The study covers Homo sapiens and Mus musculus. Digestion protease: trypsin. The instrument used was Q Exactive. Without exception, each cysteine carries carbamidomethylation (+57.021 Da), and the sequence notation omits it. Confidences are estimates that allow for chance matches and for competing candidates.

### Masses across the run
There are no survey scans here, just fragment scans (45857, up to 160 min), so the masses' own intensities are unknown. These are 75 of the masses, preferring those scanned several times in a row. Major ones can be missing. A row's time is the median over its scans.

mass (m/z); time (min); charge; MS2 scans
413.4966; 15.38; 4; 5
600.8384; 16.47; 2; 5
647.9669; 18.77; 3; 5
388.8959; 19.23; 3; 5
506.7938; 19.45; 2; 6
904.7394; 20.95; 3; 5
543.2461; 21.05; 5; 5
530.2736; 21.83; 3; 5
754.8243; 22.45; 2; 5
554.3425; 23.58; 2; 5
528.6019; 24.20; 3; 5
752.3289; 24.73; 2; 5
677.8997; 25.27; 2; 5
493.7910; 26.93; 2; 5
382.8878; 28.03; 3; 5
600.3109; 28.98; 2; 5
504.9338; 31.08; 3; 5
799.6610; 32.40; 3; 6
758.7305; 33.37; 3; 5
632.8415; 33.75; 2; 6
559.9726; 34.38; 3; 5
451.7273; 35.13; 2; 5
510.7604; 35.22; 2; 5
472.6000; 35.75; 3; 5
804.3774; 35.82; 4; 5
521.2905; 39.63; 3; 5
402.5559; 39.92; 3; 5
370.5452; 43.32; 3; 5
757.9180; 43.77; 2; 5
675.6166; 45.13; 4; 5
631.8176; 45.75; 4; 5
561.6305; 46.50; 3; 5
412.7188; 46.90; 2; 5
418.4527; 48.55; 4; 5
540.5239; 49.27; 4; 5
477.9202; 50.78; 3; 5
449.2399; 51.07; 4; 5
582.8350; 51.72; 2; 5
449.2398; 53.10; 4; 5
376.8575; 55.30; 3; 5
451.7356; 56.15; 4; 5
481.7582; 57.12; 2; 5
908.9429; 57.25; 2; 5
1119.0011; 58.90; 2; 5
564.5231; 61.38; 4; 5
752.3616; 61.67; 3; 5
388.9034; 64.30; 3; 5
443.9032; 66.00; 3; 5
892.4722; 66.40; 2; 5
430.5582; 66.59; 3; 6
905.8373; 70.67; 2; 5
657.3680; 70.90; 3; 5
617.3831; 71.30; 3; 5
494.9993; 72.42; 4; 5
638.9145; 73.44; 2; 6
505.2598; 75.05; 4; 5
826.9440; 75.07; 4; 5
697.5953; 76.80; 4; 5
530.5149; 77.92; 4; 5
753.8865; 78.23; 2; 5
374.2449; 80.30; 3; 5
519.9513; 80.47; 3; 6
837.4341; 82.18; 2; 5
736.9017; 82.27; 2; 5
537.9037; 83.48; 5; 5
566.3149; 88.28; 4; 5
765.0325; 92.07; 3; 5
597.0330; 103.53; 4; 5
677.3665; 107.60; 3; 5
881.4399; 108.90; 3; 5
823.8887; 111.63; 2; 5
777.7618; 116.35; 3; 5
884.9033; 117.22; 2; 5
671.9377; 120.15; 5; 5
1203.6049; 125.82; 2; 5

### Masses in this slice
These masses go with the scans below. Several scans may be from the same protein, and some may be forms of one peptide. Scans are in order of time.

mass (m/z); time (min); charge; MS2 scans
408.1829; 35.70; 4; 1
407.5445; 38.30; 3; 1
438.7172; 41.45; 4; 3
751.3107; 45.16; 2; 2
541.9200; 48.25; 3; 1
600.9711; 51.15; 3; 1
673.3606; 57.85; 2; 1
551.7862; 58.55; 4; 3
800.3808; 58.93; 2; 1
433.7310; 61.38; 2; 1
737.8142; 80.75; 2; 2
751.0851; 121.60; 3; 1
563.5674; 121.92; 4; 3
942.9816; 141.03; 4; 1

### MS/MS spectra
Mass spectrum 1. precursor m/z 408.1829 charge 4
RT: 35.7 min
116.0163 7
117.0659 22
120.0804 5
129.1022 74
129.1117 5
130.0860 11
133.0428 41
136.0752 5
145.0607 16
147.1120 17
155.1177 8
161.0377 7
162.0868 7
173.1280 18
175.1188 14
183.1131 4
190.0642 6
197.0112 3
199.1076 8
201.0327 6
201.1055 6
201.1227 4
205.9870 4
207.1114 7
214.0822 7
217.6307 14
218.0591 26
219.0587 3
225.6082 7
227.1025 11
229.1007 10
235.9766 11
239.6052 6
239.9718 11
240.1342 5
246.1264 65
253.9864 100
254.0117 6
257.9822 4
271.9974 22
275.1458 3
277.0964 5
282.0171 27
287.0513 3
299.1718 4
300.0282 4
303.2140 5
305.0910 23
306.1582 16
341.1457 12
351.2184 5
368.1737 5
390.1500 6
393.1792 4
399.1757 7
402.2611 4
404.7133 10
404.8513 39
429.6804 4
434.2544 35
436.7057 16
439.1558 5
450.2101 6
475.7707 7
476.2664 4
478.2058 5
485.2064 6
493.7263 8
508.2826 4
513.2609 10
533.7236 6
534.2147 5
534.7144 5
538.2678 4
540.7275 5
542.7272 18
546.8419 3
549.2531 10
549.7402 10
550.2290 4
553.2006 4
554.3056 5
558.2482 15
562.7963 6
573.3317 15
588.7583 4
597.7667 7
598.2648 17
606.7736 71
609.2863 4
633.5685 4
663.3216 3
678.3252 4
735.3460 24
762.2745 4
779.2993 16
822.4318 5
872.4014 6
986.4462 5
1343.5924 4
Labelled peaks: y1 = 147.1120 | y2 = 303.2140 | y3 = 434.2544 | y3++ = 217.6307 | y4++ = 275.1458 | y5 = 678.3252 | y6 = 735.3460 | y6++ = 368.1737 | y7 = 872.4014 | y7++ = 436.7057 | y8 = 986.4462 | y8++ = 493.7263 | y9++ = 558.2482 | y10++ = 606.7736 | y10+++ = 404.8513 | y11++ = 663.3216 | b2 = 145.0607 | b3 = 305.0910 | y1-H2O = 129.1022 | y1-NH3 = 130.0860 | y9-NH3++ = 549.7402 | y10-H2O++ = 597.7667 | y10-NH3++ = 598.2648 | a2 = 117.0659 | a3 = 277.0964 | int PEN = 341.1457 | int HGED = 439.1558 | int PENH = 478.2058 | R immonium = 129.1117 | C(cam) immonium = 133.0428
Possible sequences: {"SGCIPENHGEDMRK": "very strong"}

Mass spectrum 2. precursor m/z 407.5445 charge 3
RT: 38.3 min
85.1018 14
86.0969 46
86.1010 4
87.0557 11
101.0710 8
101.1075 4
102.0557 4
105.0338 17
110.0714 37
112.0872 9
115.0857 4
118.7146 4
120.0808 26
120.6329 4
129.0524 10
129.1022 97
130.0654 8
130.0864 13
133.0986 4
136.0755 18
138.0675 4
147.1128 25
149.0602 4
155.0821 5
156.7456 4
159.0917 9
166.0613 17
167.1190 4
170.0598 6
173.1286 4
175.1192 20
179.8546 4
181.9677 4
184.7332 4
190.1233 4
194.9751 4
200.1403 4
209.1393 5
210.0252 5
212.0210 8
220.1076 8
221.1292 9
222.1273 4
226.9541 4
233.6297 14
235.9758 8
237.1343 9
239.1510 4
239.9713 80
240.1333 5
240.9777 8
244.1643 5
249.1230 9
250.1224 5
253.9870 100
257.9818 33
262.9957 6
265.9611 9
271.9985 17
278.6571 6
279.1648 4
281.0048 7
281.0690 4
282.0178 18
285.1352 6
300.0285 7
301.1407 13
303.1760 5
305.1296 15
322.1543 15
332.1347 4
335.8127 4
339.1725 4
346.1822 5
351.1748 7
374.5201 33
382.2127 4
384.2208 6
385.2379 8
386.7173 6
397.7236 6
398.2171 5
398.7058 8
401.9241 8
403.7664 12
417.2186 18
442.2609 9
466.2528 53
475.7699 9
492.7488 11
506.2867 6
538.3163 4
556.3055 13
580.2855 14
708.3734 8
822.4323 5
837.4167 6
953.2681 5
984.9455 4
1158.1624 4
Labelled peaks: y1 = 175.1192 | y2 = 303.1760 | y3 = 417.2186 | y4 = 580.2855 | y5 = 708.3734 | y6 = 837.4167 | y7++ = 492.7488 | y8+++ = 374.5201 | b2 = 237.1343 | y5-NH3++ = 346.1822 | a2 = 209.1393 | N immonium = 87.0557 | Q immonium = 101.0710 | K immonium = 101.1075 | E immonium = 102.0557 | H immonium = 110.0714 | R-NH3 immonium = 112.0872 | F immonium = 120.0808 | Y immonium = 136.0755
Possible sequences: {"VHFEKYNQR": "strong"}

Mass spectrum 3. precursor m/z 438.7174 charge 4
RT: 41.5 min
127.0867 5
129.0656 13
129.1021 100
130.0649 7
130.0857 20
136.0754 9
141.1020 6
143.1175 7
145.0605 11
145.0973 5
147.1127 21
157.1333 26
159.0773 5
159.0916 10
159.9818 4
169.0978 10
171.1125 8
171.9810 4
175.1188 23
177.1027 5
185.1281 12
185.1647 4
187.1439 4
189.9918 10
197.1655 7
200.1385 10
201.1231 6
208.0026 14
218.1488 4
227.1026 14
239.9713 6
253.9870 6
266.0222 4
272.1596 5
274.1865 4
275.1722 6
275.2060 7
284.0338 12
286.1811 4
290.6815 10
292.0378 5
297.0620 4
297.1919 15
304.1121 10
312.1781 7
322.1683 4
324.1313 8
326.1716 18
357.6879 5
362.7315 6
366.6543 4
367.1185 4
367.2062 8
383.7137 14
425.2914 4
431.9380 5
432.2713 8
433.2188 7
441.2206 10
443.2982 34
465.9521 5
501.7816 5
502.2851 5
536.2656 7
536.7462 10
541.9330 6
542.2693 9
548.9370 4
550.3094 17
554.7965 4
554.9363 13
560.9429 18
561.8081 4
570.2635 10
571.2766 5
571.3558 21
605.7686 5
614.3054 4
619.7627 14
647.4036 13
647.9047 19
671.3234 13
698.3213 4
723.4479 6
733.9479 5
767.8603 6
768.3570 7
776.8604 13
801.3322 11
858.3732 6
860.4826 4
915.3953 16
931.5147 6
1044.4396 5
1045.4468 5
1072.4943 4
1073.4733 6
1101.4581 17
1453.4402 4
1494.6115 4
Labelled peaks: y1 = 147.1127 | y2 = 275.2060 | y4 = 443.2982 | y5++ = 290.6815 | y7++ = 383.7137 | y14+++ = 541.9330 | y15+++ = 560.9429 | b2 = 129.0656 | y1-H2O = 129.1021 | y1-NH3 = 130.0857 | W immonium = 159.0916 | y14+++ 13C = 542.2693
Possible sequences: {"AGGDRVWEDGEHPAKK": "very strong"}

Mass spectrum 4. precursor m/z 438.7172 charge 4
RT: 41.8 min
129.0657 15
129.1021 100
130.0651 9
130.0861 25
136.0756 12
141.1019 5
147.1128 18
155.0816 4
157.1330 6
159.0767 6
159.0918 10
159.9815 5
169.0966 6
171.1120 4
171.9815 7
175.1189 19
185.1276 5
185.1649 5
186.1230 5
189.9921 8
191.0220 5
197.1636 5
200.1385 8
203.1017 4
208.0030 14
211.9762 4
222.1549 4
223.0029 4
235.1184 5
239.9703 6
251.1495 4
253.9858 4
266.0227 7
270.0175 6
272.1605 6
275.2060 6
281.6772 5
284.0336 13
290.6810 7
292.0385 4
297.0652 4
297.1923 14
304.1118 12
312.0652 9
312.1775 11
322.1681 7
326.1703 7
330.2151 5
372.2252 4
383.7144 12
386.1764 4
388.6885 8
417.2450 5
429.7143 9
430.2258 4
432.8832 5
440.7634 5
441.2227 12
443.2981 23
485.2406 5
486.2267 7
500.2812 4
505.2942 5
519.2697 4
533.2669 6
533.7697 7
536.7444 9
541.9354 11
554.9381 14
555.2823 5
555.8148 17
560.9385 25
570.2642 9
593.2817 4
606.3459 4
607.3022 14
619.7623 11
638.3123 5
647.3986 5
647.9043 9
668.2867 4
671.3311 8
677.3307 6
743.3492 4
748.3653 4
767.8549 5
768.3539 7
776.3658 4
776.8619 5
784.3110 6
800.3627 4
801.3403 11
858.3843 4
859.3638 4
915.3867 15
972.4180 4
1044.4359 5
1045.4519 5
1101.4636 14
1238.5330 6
Same precursor as scan 3 and at about the same time. The peaks in common include that scan's b2, y1, y2, y4, y5++, y7++, y14+++ and y15+++.
Labelled peaks: y1 = 147.1128 | y2 = 275.2060 | y4 = 443.2981 | y4++ = 222.1549 | y5++ = 290.6810 | y7++ = 383.7144 | y8++ = 441.2227 | y14+++ = 541.9354 | y15+++ = 560.9385 | b2 = 129.0657 | y1-H2O = 129.1021 | y1-NH3 = 130.0861 | W immonium = 159.0918
Possible sequences: {"AGGDRVWEDGEHPAKK": "very strong"}

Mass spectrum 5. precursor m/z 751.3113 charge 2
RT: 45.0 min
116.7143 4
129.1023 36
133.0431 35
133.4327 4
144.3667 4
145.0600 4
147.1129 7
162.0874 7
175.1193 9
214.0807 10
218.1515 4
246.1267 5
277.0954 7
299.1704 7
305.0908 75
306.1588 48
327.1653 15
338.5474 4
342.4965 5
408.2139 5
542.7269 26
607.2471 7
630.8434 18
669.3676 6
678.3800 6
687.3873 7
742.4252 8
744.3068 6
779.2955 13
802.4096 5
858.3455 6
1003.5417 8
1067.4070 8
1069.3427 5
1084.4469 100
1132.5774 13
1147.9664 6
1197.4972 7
Compared with scan 1, this peptide measures about 128.09 Da lighter. The peaks in common include that scan's b2 and b3. Moved by the same mass: scan 1's y2 to 175.1193 (y1 here), y3 to 306.1588 (y2 here), y6 to 607.2471 (y5 here), y7 to 744.3068 (y6 here), y8 to 858.3455 (y7 here).
Labelled peaks: y1 = 175.1193 | y2 = 306.1588 | y5 = 607.2471 | y6 = 744.3068 | y7 = 858.3455 | y9 = 1084.4469 | y9++ = 542.7269 | b2 = 145.0600 | b3 = 305.0908 | a3 = 277.0954 | C(cam) immonium = 133.0431
Possible sequences: {"SGCIPENHGEDMR": "very strong"}

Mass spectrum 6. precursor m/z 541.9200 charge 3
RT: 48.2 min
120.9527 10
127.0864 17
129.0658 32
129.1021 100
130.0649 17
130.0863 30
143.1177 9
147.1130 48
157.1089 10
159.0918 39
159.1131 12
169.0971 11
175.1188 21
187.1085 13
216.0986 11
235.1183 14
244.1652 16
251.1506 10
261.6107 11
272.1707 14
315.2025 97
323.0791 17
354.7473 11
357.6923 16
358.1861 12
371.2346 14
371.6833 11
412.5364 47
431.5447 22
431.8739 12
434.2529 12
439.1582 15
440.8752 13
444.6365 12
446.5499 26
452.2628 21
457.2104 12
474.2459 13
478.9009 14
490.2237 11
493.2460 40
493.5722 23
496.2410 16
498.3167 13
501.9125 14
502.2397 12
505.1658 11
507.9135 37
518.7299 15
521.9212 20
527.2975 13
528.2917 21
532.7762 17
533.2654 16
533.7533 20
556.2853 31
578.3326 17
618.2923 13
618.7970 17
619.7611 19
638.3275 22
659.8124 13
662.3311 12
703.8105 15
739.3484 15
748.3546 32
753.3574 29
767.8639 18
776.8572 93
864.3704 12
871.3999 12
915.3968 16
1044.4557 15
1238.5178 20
Relative to scan 4, this peptide measures about 128.10 Da lighter. Recurring here: that scan's b2 and y1. Shifted by that mass: that scan's y4 to 315.2025 (y3 here).
Labelled peaks: y1 = 147.1130 | y3 = 315.2025 | y4 = 452.2628 | y6 = 638.3275 | y7 = 753.3574 | y11++ = 662.3311 | y13++ = 748.3546 | y14++ = 776.8572 | b2 = 129.0658 | b5 = 457.2104 | b6 = 556.2853 | b7++ = 371.6833 | b8 = 871.3999 | b13++ = 703.8105 | y1-H2O = 129.1021 | y1-NH3 = 130.0863 | y4-H2O = 434.2529 | y8-H2O = 864.3704 | y13-H2O++ = 739.3484 | y14-H2O++ = 767.8639 | a6 = 528.2917 | int DGEH = 439.1582 | W immonium = 159.0918
Possible sequences: {"AGGDRVWEDGEHPAK": "very strong"}

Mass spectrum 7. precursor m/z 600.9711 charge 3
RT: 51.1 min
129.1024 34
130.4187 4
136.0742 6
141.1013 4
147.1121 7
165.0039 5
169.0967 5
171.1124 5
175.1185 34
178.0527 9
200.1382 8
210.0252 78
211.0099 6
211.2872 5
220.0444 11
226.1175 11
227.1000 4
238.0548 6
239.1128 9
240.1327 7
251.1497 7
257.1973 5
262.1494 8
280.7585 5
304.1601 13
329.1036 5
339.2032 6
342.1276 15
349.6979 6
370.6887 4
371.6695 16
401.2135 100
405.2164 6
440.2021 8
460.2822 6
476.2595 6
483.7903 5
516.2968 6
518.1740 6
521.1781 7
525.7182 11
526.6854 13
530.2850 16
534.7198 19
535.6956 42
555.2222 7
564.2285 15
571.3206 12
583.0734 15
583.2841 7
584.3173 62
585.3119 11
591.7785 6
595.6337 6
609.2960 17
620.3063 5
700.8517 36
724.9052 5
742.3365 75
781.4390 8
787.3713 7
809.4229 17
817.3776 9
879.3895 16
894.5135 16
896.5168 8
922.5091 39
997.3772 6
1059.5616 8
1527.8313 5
Labelled peaks: y1 = 175.1185 | y2 = 304.1601 | y3 = 401.2135 | y6 = 742.3365 | y6++ = 371.6695 | y7 = 879.3895 | y7++ = 440.2021 | y10++ = 609.2960 | b5 = 584.3173 | b7 = 809.4229 | b7++ = 405.2164 | b8 = 922.5091 | b9 = 1059.5616 | b9++ = 530.2850 | b12++ = 700.8517 | a8 = 894.5135 | int PQ = 226.1175 | int PE = 227.1000 | int LH = 251.1497 | int PQL = 339.2032 | int PED = 342.1276 | int PQLH = 476.2595
Possible sequences: {"LARQDPQLHPEDPER": "very strong"}

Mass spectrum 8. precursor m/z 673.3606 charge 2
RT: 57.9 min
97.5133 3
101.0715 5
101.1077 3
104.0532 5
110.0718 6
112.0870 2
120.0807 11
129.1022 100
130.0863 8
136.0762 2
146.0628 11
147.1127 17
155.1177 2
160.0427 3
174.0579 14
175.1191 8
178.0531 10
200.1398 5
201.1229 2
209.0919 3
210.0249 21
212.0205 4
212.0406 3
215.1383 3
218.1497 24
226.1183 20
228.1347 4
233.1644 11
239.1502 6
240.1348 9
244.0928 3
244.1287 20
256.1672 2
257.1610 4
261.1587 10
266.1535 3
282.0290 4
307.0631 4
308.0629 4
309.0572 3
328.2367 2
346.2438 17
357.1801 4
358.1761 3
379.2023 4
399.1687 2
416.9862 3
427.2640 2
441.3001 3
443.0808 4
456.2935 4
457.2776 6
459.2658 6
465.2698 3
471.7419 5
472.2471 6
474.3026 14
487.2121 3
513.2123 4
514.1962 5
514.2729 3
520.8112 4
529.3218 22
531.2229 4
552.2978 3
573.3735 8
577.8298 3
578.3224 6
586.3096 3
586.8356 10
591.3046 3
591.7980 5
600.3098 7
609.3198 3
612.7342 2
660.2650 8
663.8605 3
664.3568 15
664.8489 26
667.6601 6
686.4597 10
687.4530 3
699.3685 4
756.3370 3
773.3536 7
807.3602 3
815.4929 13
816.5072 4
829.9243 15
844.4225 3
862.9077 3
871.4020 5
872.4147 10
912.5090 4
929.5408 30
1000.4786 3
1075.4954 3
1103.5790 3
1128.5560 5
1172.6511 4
Labelled peaks: y1 = 147.1127 | y2 = 218.1497 | y3 = 346.2438 | y4 = 474.3026 | y5 = 573.3735 | y6 = 686.4597 | y7 = 815.4929 | y8 = 929.5408 | y8++ = 465.2698 | y9++ = 529.3218 | y10 = 1172.6511 | y10++ = 586.8356 | b1 = 174.0579 | b4 = 531.2229 | b5 = 660.2650 | b6 = 773.3536 | b7 = 872.4147 | b8 = 1000.4786 | b9 = 1128.5560 | b10++ = 600.3098 | y1-H2O = 129.1022 | y1-NH3 = 130.0863 | y2-H2O = 200.1398 | y2-NH3 = 201.1229 | y3-H2O = 328.2367 | y4-H2O = 456.2935 | y4-NH3 = 457.2776 | y8-NH3 = 912.5090 | y9-NH3++ = 520.8112 | y10-H2O++ = 577.8298 | y10-NH3++ = 578.3224 | b3-H2O = 399.1687 | b4-H2O = 513.2123 | b4-NH3 = 514.1962 | b10-H2O++ = 591.3046 | b10-NH3++ = 591.7980 | a1 = 146.0628 | a7 = 844.4225 | p-H2O++ = 664.3568 | p-NH3++ = 664.8489 | int VQ = 228.1347 | int NE = 244.0928 | int DK = 244.1287 | int QK = 257.1610 | int VQKA = 427.2640 | int DKNE = 487.2121 | Q immonium = 101.0715 | K immonium = 101.1077 | M immonium = 104.0532
Possible sequences: {"[Acetyl]-MDKNELVQKAK": "very strong"}

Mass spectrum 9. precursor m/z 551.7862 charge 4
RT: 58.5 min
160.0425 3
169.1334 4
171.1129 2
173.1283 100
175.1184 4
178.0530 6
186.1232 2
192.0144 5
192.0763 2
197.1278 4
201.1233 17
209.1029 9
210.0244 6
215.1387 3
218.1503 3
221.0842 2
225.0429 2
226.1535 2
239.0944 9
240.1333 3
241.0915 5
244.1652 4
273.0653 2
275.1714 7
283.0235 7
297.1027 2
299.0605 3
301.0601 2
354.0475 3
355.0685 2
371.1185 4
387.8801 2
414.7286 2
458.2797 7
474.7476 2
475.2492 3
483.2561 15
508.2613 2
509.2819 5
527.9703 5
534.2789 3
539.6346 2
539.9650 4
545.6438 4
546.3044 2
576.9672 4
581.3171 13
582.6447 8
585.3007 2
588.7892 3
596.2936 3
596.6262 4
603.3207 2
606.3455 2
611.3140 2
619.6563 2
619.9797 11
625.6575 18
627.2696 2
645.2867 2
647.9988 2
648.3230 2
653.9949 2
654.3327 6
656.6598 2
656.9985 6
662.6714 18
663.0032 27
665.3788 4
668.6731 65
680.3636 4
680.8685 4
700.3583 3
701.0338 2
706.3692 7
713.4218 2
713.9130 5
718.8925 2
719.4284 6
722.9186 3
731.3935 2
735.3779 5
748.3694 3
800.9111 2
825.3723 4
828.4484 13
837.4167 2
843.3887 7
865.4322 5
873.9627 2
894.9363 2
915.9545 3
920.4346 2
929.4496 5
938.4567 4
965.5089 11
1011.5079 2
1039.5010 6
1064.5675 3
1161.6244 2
Labelled peaks: y2 = 218.1503 | y3 = 275.1714 | y5 = 509.2819 | y6 = 665.3788 | y7 = 828.4484 | y7++ = 414.7286 | y8 = 965.5089 | y8++ = 483.2561 | y9 = 1064.5675 | y10 = 1161.6244 | y10++ = 581.3171 | y10+++ = 387.8801 | y12++ = 680.3636 | y14+++ = 539.6346 | y15+++ = 582.6447 | y16+++ = 625.6575 | y17+++ = 668.6731 | y18+++ = 706.3692 | b2 = 201.1233 | b17+++ = 663.0032 | y8-NH3++ = 474.7476 | b11-H2O++ = 611.3140 | a2 = 173.1283 | p+++ = 735.3779 | int PV-CO = 169.1334 | int PV = 197.1278 | y12++ 13C = 680.8685
Possible sequences: {"SLEEERTPTPVHYRPHGAK": "very strong"}

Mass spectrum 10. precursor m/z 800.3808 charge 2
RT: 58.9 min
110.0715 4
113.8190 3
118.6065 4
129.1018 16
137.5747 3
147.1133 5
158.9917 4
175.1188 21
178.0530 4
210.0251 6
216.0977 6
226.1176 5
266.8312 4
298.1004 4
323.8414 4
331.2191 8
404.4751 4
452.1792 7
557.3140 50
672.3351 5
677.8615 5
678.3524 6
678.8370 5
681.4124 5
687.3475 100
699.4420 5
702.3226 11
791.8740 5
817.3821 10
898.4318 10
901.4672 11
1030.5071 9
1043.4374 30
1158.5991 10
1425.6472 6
Labelled peaks: y1 = 175.1188 | y2 = 331.2191 | y4 = 557.3140 | y5 = 672.3351 | y7 = 898.4318 | y11++ = 687.3475 | b4 = 452.1792 | b6 = 702.3226 | b9 = 1043.4374 | b12 = 1425.6472 | y11-H2O++ = 678.3524 | y11-NH3++ = 678.8370 | p-NH3++ = 791.8740 | int PQ = 226.1176 | H immonium = 110.0715
Possible sequences: {"[Gln->pyro-Glu]-QDPQLHPEDPERR": "very strong"}

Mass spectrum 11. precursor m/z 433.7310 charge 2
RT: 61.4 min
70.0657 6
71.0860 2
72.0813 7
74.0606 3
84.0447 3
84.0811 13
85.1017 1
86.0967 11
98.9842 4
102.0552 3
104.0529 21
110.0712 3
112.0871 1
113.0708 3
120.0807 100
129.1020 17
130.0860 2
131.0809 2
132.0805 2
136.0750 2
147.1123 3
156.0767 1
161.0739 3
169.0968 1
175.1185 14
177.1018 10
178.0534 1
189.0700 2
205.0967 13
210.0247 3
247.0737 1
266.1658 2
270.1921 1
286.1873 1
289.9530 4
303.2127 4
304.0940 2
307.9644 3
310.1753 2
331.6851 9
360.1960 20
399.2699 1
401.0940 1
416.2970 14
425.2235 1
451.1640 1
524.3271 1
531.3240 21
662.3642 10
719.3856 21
Labelled peaks: y1 = 175.1185 | y2 = 303.2127 | y3 = 416.2970 | y4 = 531.3240 | y4++ = 266.1658 | y5 = 662.3642 | y5++ = 331.6851 | y6 = 719.3856 | y6++ = 360.1960 | b2 = 205.0967 | b4 = 451.1640 | y2-NH3 = 286.1873 | y3-NH3 = 399.2699 | a2 = 177.1018 | int GM-CO = 161.0739 | int GM = 189.0700 | int MD = 247.0737 | int GMD = 304.0940 | K-NH3 immonium = 84.0811 | L/I immonium = 86.0967 | M immonium = 104.0529 | R-NH3 immonium = 112.0871 | F immonium = 120.0807
Possible sequences: {"FGMDLKR": "very strong"}

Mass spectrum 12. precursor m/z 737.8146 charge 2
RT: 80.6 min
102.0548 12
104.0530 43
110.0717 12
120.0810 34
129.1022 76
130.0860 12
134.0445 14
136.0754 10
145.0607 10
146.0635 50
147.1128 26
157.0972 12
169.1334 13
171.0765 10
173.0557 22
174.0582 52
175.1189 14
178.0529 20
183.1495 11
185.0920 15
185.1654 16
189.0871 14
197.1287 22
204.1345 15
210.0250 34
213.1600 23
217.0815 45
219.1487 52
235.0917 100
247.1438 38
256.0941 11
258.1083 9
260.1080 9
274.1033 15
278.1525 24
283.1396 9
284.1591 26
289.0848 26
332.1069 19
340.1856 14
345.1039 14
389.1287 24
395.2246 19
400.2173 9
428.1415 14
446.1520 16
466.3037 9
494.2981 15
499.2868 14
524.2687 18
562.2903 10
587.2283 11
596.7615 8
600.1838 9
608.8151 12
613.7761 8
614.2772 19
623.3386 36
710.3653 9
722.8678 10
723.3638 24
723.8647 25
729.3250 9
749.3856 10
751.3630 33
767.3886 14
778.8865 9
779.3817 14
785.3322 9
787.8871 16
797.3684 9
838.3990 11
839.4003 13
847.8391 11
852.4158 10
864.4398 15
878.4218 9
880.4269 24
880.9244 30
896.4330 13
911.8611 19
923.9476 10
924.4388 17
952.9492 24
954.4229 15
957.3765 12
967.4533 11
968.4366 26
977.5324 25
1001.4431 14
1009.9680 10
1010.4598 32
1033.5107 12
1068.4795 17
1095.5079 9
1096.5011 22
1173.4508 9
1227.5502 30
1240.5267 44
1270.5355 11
Labelled peaks: y1 = 134.0445 | y2 = 235.0917 | b2 = 197.1287 | b3 = 284.1591 | b5 = 494.2981 | b6 = 623.3386 | b8 = 767.3886 | b9 = 896.4330 | b11 = 1068.4795 | b13 = 1240.5267 | y2-H2O = 217.0815 | y3-H2O = 332.1069 | y4-H2O = 389.1287 | y12-H2O = 1173.4508 | b8-H2O = 749.3856 | b9-H2O = 878.4218 | a2 = 169.1334 | a5 = 466.3037 | int EGS-H2O = 256.0941 | int EGS = 274.1033 | int PLE = 340.1856 | int GDGD = 345.1039 | int PSPL = 395.2246 | int PSPLE = 524.2687 | E immonium = 102.0548
Possible sequences: {"VPSPLEGSEGDGDTD": "very strong"}
Likely also present: VGDKVLLPEYGGTK/2 at m/z 738.41, with y1 = 147.1128 | b2 = 157.0972 | b4 = 400.2173 | b5 = 499.2868 | y7 = 751.3630 | y8 = 864.4398 | y9 = 977.5324

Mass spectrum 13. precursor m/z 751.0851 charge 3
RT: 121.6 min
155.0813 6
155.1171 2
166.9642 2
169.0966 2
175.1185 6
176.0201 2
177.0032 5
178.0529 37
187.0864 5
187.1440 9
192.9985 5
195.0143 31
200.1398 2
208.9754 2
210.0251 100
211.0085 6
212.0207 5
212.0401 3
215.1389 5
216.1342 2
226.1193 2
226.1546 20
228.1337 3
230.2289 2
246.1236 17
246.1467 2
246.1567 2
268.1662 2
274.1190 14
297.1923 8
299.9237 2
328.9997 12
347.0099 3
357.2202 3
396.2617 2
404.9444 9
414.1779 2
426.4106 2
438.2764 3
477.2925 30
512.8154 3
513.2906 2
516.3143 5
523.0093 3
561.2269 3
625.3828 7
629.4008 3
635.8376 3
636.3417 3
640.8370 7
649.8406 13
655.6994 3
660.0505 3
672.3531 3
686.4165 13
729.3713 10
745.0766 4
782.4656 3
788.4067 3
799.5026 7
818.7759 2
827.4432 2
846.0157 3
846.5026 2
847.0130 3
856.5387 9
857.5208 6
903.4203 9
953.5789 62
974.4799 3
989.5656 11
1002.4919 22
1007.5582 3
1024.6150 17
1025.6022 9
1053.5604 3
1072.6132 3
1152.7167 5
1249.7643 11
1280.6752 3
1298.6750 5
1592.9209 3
Labelled peaks: y1 = 175.1185 | y4 = 516.3143 | y5 = 629.4008 | y6 = 686.4165 | y7 = 799.5026 | y9 = 953.5789 | y9++ = 477.2925 | y10 = 1024.6150 | y10++ = 512.8154 | y11 = 1152.7167 | y12 = 1249.7643 | y12++ = 625.3828 | y16++ = 846.0157 | y19++ = 989.5656 | y19+++ = 660.0505 | b2 = 274.1190 | b5 = 561.2269 | b8 = 903.4203 | b9 = 1002.4919 | b12 = 1298.6750 | b12++ = 649.8406 | b4-H2O = 414.1779 | b12-H2O = 1280.6752 | b12-H2O++ = 640.8370 | a2 = 246.1236 | p-H2O+++ = 745.0766 | int PG = 155.0813 | int AP = 169.0966 | int KA = 200.1398 | int APG = 226.1193 | int PK = 226.1546 | int GLG = 228.1337 | int PGL = 268.1662 | int PKA = 297.1923 | int VPKA = 396.2617
Possible sequences: {"SWGTEKVDVPKAPGLGLVLER": "very strong"}

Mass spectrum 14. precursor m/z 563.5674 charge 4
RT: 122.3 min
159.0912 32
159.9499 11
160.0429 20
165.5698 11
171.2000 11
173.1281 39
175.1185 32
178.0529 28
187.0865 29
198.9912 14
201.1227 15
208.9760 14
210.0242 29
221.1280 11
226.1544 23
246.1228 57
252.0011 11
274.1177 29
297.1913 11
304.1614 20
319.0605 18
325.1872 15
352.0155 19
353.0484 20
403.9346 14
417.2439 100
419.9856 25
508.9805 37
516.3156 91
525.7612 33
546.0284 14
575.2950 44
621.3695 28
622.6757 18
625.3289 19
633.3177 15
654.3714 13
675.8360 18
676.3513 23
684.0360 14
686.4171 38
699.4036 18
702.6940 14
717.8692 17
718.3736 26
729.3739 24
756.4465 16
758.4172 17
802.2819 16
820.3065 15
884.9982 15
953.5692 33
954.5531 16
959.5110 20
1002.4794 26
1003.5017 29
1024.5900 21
The same neutral mass as scan 13, at another charge. Shared peaks include that scan's b2, b9, y1, y4, y6 and y9.
Labelled peaks: y1 = 175.1185 | y2 = 304.1614 | y3 = 417.2439 | y4 = 516.3156 | y6 = 686.4171 | y9 = 953.5692 | b2 = 274.1177 | b9 = 1002.4794 | b14-H2O++ = 717.8692 | a2 = 246.1228 | int PKA = 297.1913 | int PGLG = 325.1872 | W immonium = 159.0912 | b14-H2O++ 13C = 718.3736
Possible sequences: {"SWGTEKVDVPKAPGLGLVLER": "strong"}

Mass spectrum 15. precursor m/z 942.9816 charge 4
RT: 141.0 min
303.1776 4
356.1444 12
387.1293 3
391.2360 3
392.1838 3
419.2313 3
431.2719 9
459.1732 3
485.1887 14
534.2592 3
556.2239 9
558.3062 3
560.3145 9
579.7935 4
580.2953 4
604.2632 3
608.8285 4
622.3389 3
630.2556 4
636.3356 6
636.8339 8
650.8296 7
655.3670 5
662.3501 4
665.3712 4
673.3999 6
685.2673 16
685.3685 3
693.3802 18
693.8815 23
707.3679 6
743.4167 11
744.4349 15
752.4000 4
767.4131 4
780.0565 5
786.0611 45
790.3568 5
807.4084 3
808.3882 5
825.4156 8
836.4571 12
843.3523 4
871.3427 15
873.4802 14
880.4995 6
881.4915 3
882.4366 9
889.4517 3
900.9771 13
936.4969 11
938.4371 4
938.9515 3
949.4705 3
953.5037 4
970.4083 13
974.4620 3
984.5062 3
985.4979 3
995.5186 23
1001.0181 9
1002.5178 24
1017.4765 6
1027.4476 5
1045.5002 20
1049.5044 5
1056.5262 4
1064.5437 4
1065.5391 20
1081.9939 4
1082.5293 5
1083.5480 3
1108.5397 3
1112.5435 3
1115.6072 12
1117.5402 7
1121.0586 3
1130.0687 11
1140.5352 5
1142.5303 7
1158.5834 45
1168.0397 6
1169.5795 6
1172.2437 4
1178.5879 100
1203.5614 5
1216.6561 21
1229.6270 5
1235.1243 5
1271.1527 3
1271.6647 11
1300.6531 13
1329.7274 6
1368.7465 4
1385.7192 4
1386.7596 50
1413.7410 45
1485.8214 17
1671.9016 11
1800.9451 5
Labelled peaks: y2 = 303.1776 | y3 = 431.2719 | y4 = 560.3145 | y5 = 673.3999 | y6 = 744.4349 | y7 = 873.4802 | y8 = 1002.5178 | y9 = 1115.6072 | y9++ = 558.3062 | y10 = 1216.6561 | y10++ = 608.8285 | y11 = 1329.7274 | y11++ = 665.3712 | y12 = 1386.7596 | y12++ = 693.8815 | y13 = 1485.8214 | y13++ = 743.4167 | y14 = 1671.9016 | y14++ = 836.4571 | y15 = 1800.9451 | y15++ = 900.9771 | y16++ = 936.4969 | y17++ = 1001.0181 | y18++ = 1065.5391 | y19++ = 1130.0687 | y20++ = 1178.5879 | y20+++ = 786.0611 | y21++ = 1235.1243 | b4 = 419.2313 | b5 = 534.2592 | b6 = 662.3501 | b7 = 825.4156 | b8 = 953.5037 | b10 = 1229.6270 | b11 = 1300.6531 | b11++ = 650.8296 | b12 = 1413.7410 | b12++ = 707.3679 | b16++ = 949.4705 | b18++ = 1049.5044 | b19++ = 1142.5303 | y8-H2O = 984.5062 | y8-NH3 = 985.4979 | y12-H2O = 1368.7465 | y12-NH3++ = 685.3685 | y18-H2O++ = 1056.5262 | y19-H2O++ = 1121.0586 | y20-H2O++ = 1169.5795 | b7-H2O = 807.4084 | b7-NH3 = 808.3882 | b9-H2O = 1064.5437 | a4 = 391.2360 | int PEE = 356.1444 | int IYD = 392.1838 | int EEEA = 459.1732 | int PEEE = 485.1887 | int PEEEA = 556.2239 | int PEEEAE = 685.2673
Possible sequences: {"AAIYDKYKEFAIPEEEAEWVGLTLEEAIEKQR": "very strong"}

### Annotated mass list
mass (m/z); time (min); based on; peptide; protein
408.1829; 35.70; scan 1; SGCIPENHGEDMRK; PUS1
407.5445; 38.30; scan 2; VHFEKYNQR; PUS1
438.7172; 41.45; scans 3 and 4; AGGDRVWEDGEHPAKK; PUS1
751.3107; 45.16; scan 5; SGCIPENHGEDMR; PUS1
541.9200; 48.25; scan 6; AGGDRVWEDGEHPAK; PUS1
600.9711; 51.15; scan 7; LARQDPQLHPEDPER; MRPL28
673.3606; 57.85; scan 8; [Acetyl]-MDKNELVQKAK; YWHAZ
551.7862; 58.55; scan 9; SLEEERTPTPVHYRPHGAK; MRPL28
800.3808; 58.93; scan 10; [Gln->pyro-Glu]-QDPQLHPEDPERR; MRPL28
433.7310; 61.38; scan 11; FGMDLKR; MRPL28
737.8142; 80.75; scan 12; VPSPLEGSEGDGDTD; PUS1
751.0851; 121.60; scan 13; SWGTEKVDVPKAPGLGLVLER; PUS1
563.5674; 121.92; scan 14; SWGTEKVDVPKAPGLGLVLER; PUS1
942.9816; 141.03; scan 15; AAIYDKYKEFAIPEEEAEWVGLTLEEAIEKQR; MRPL28

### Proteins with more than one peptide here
- Scans 1, 2, 3, 4, 5, 6, 12, 13 and 14: 7 peptides of Pseudouridylate synthase 1 homolog (PUS1, Q9Y606). These scans cover residues 53-68, 123-136, 317-346 and 413-427 of its 427 residues.
- Scans 7, 9, 10, 11 and 15: 5 peptides of Large ribosomal subunit protein bL28m (MRPL28, Q13084). These scans cover residues 31-49, 157-163 and 169-216 of its 256 residues.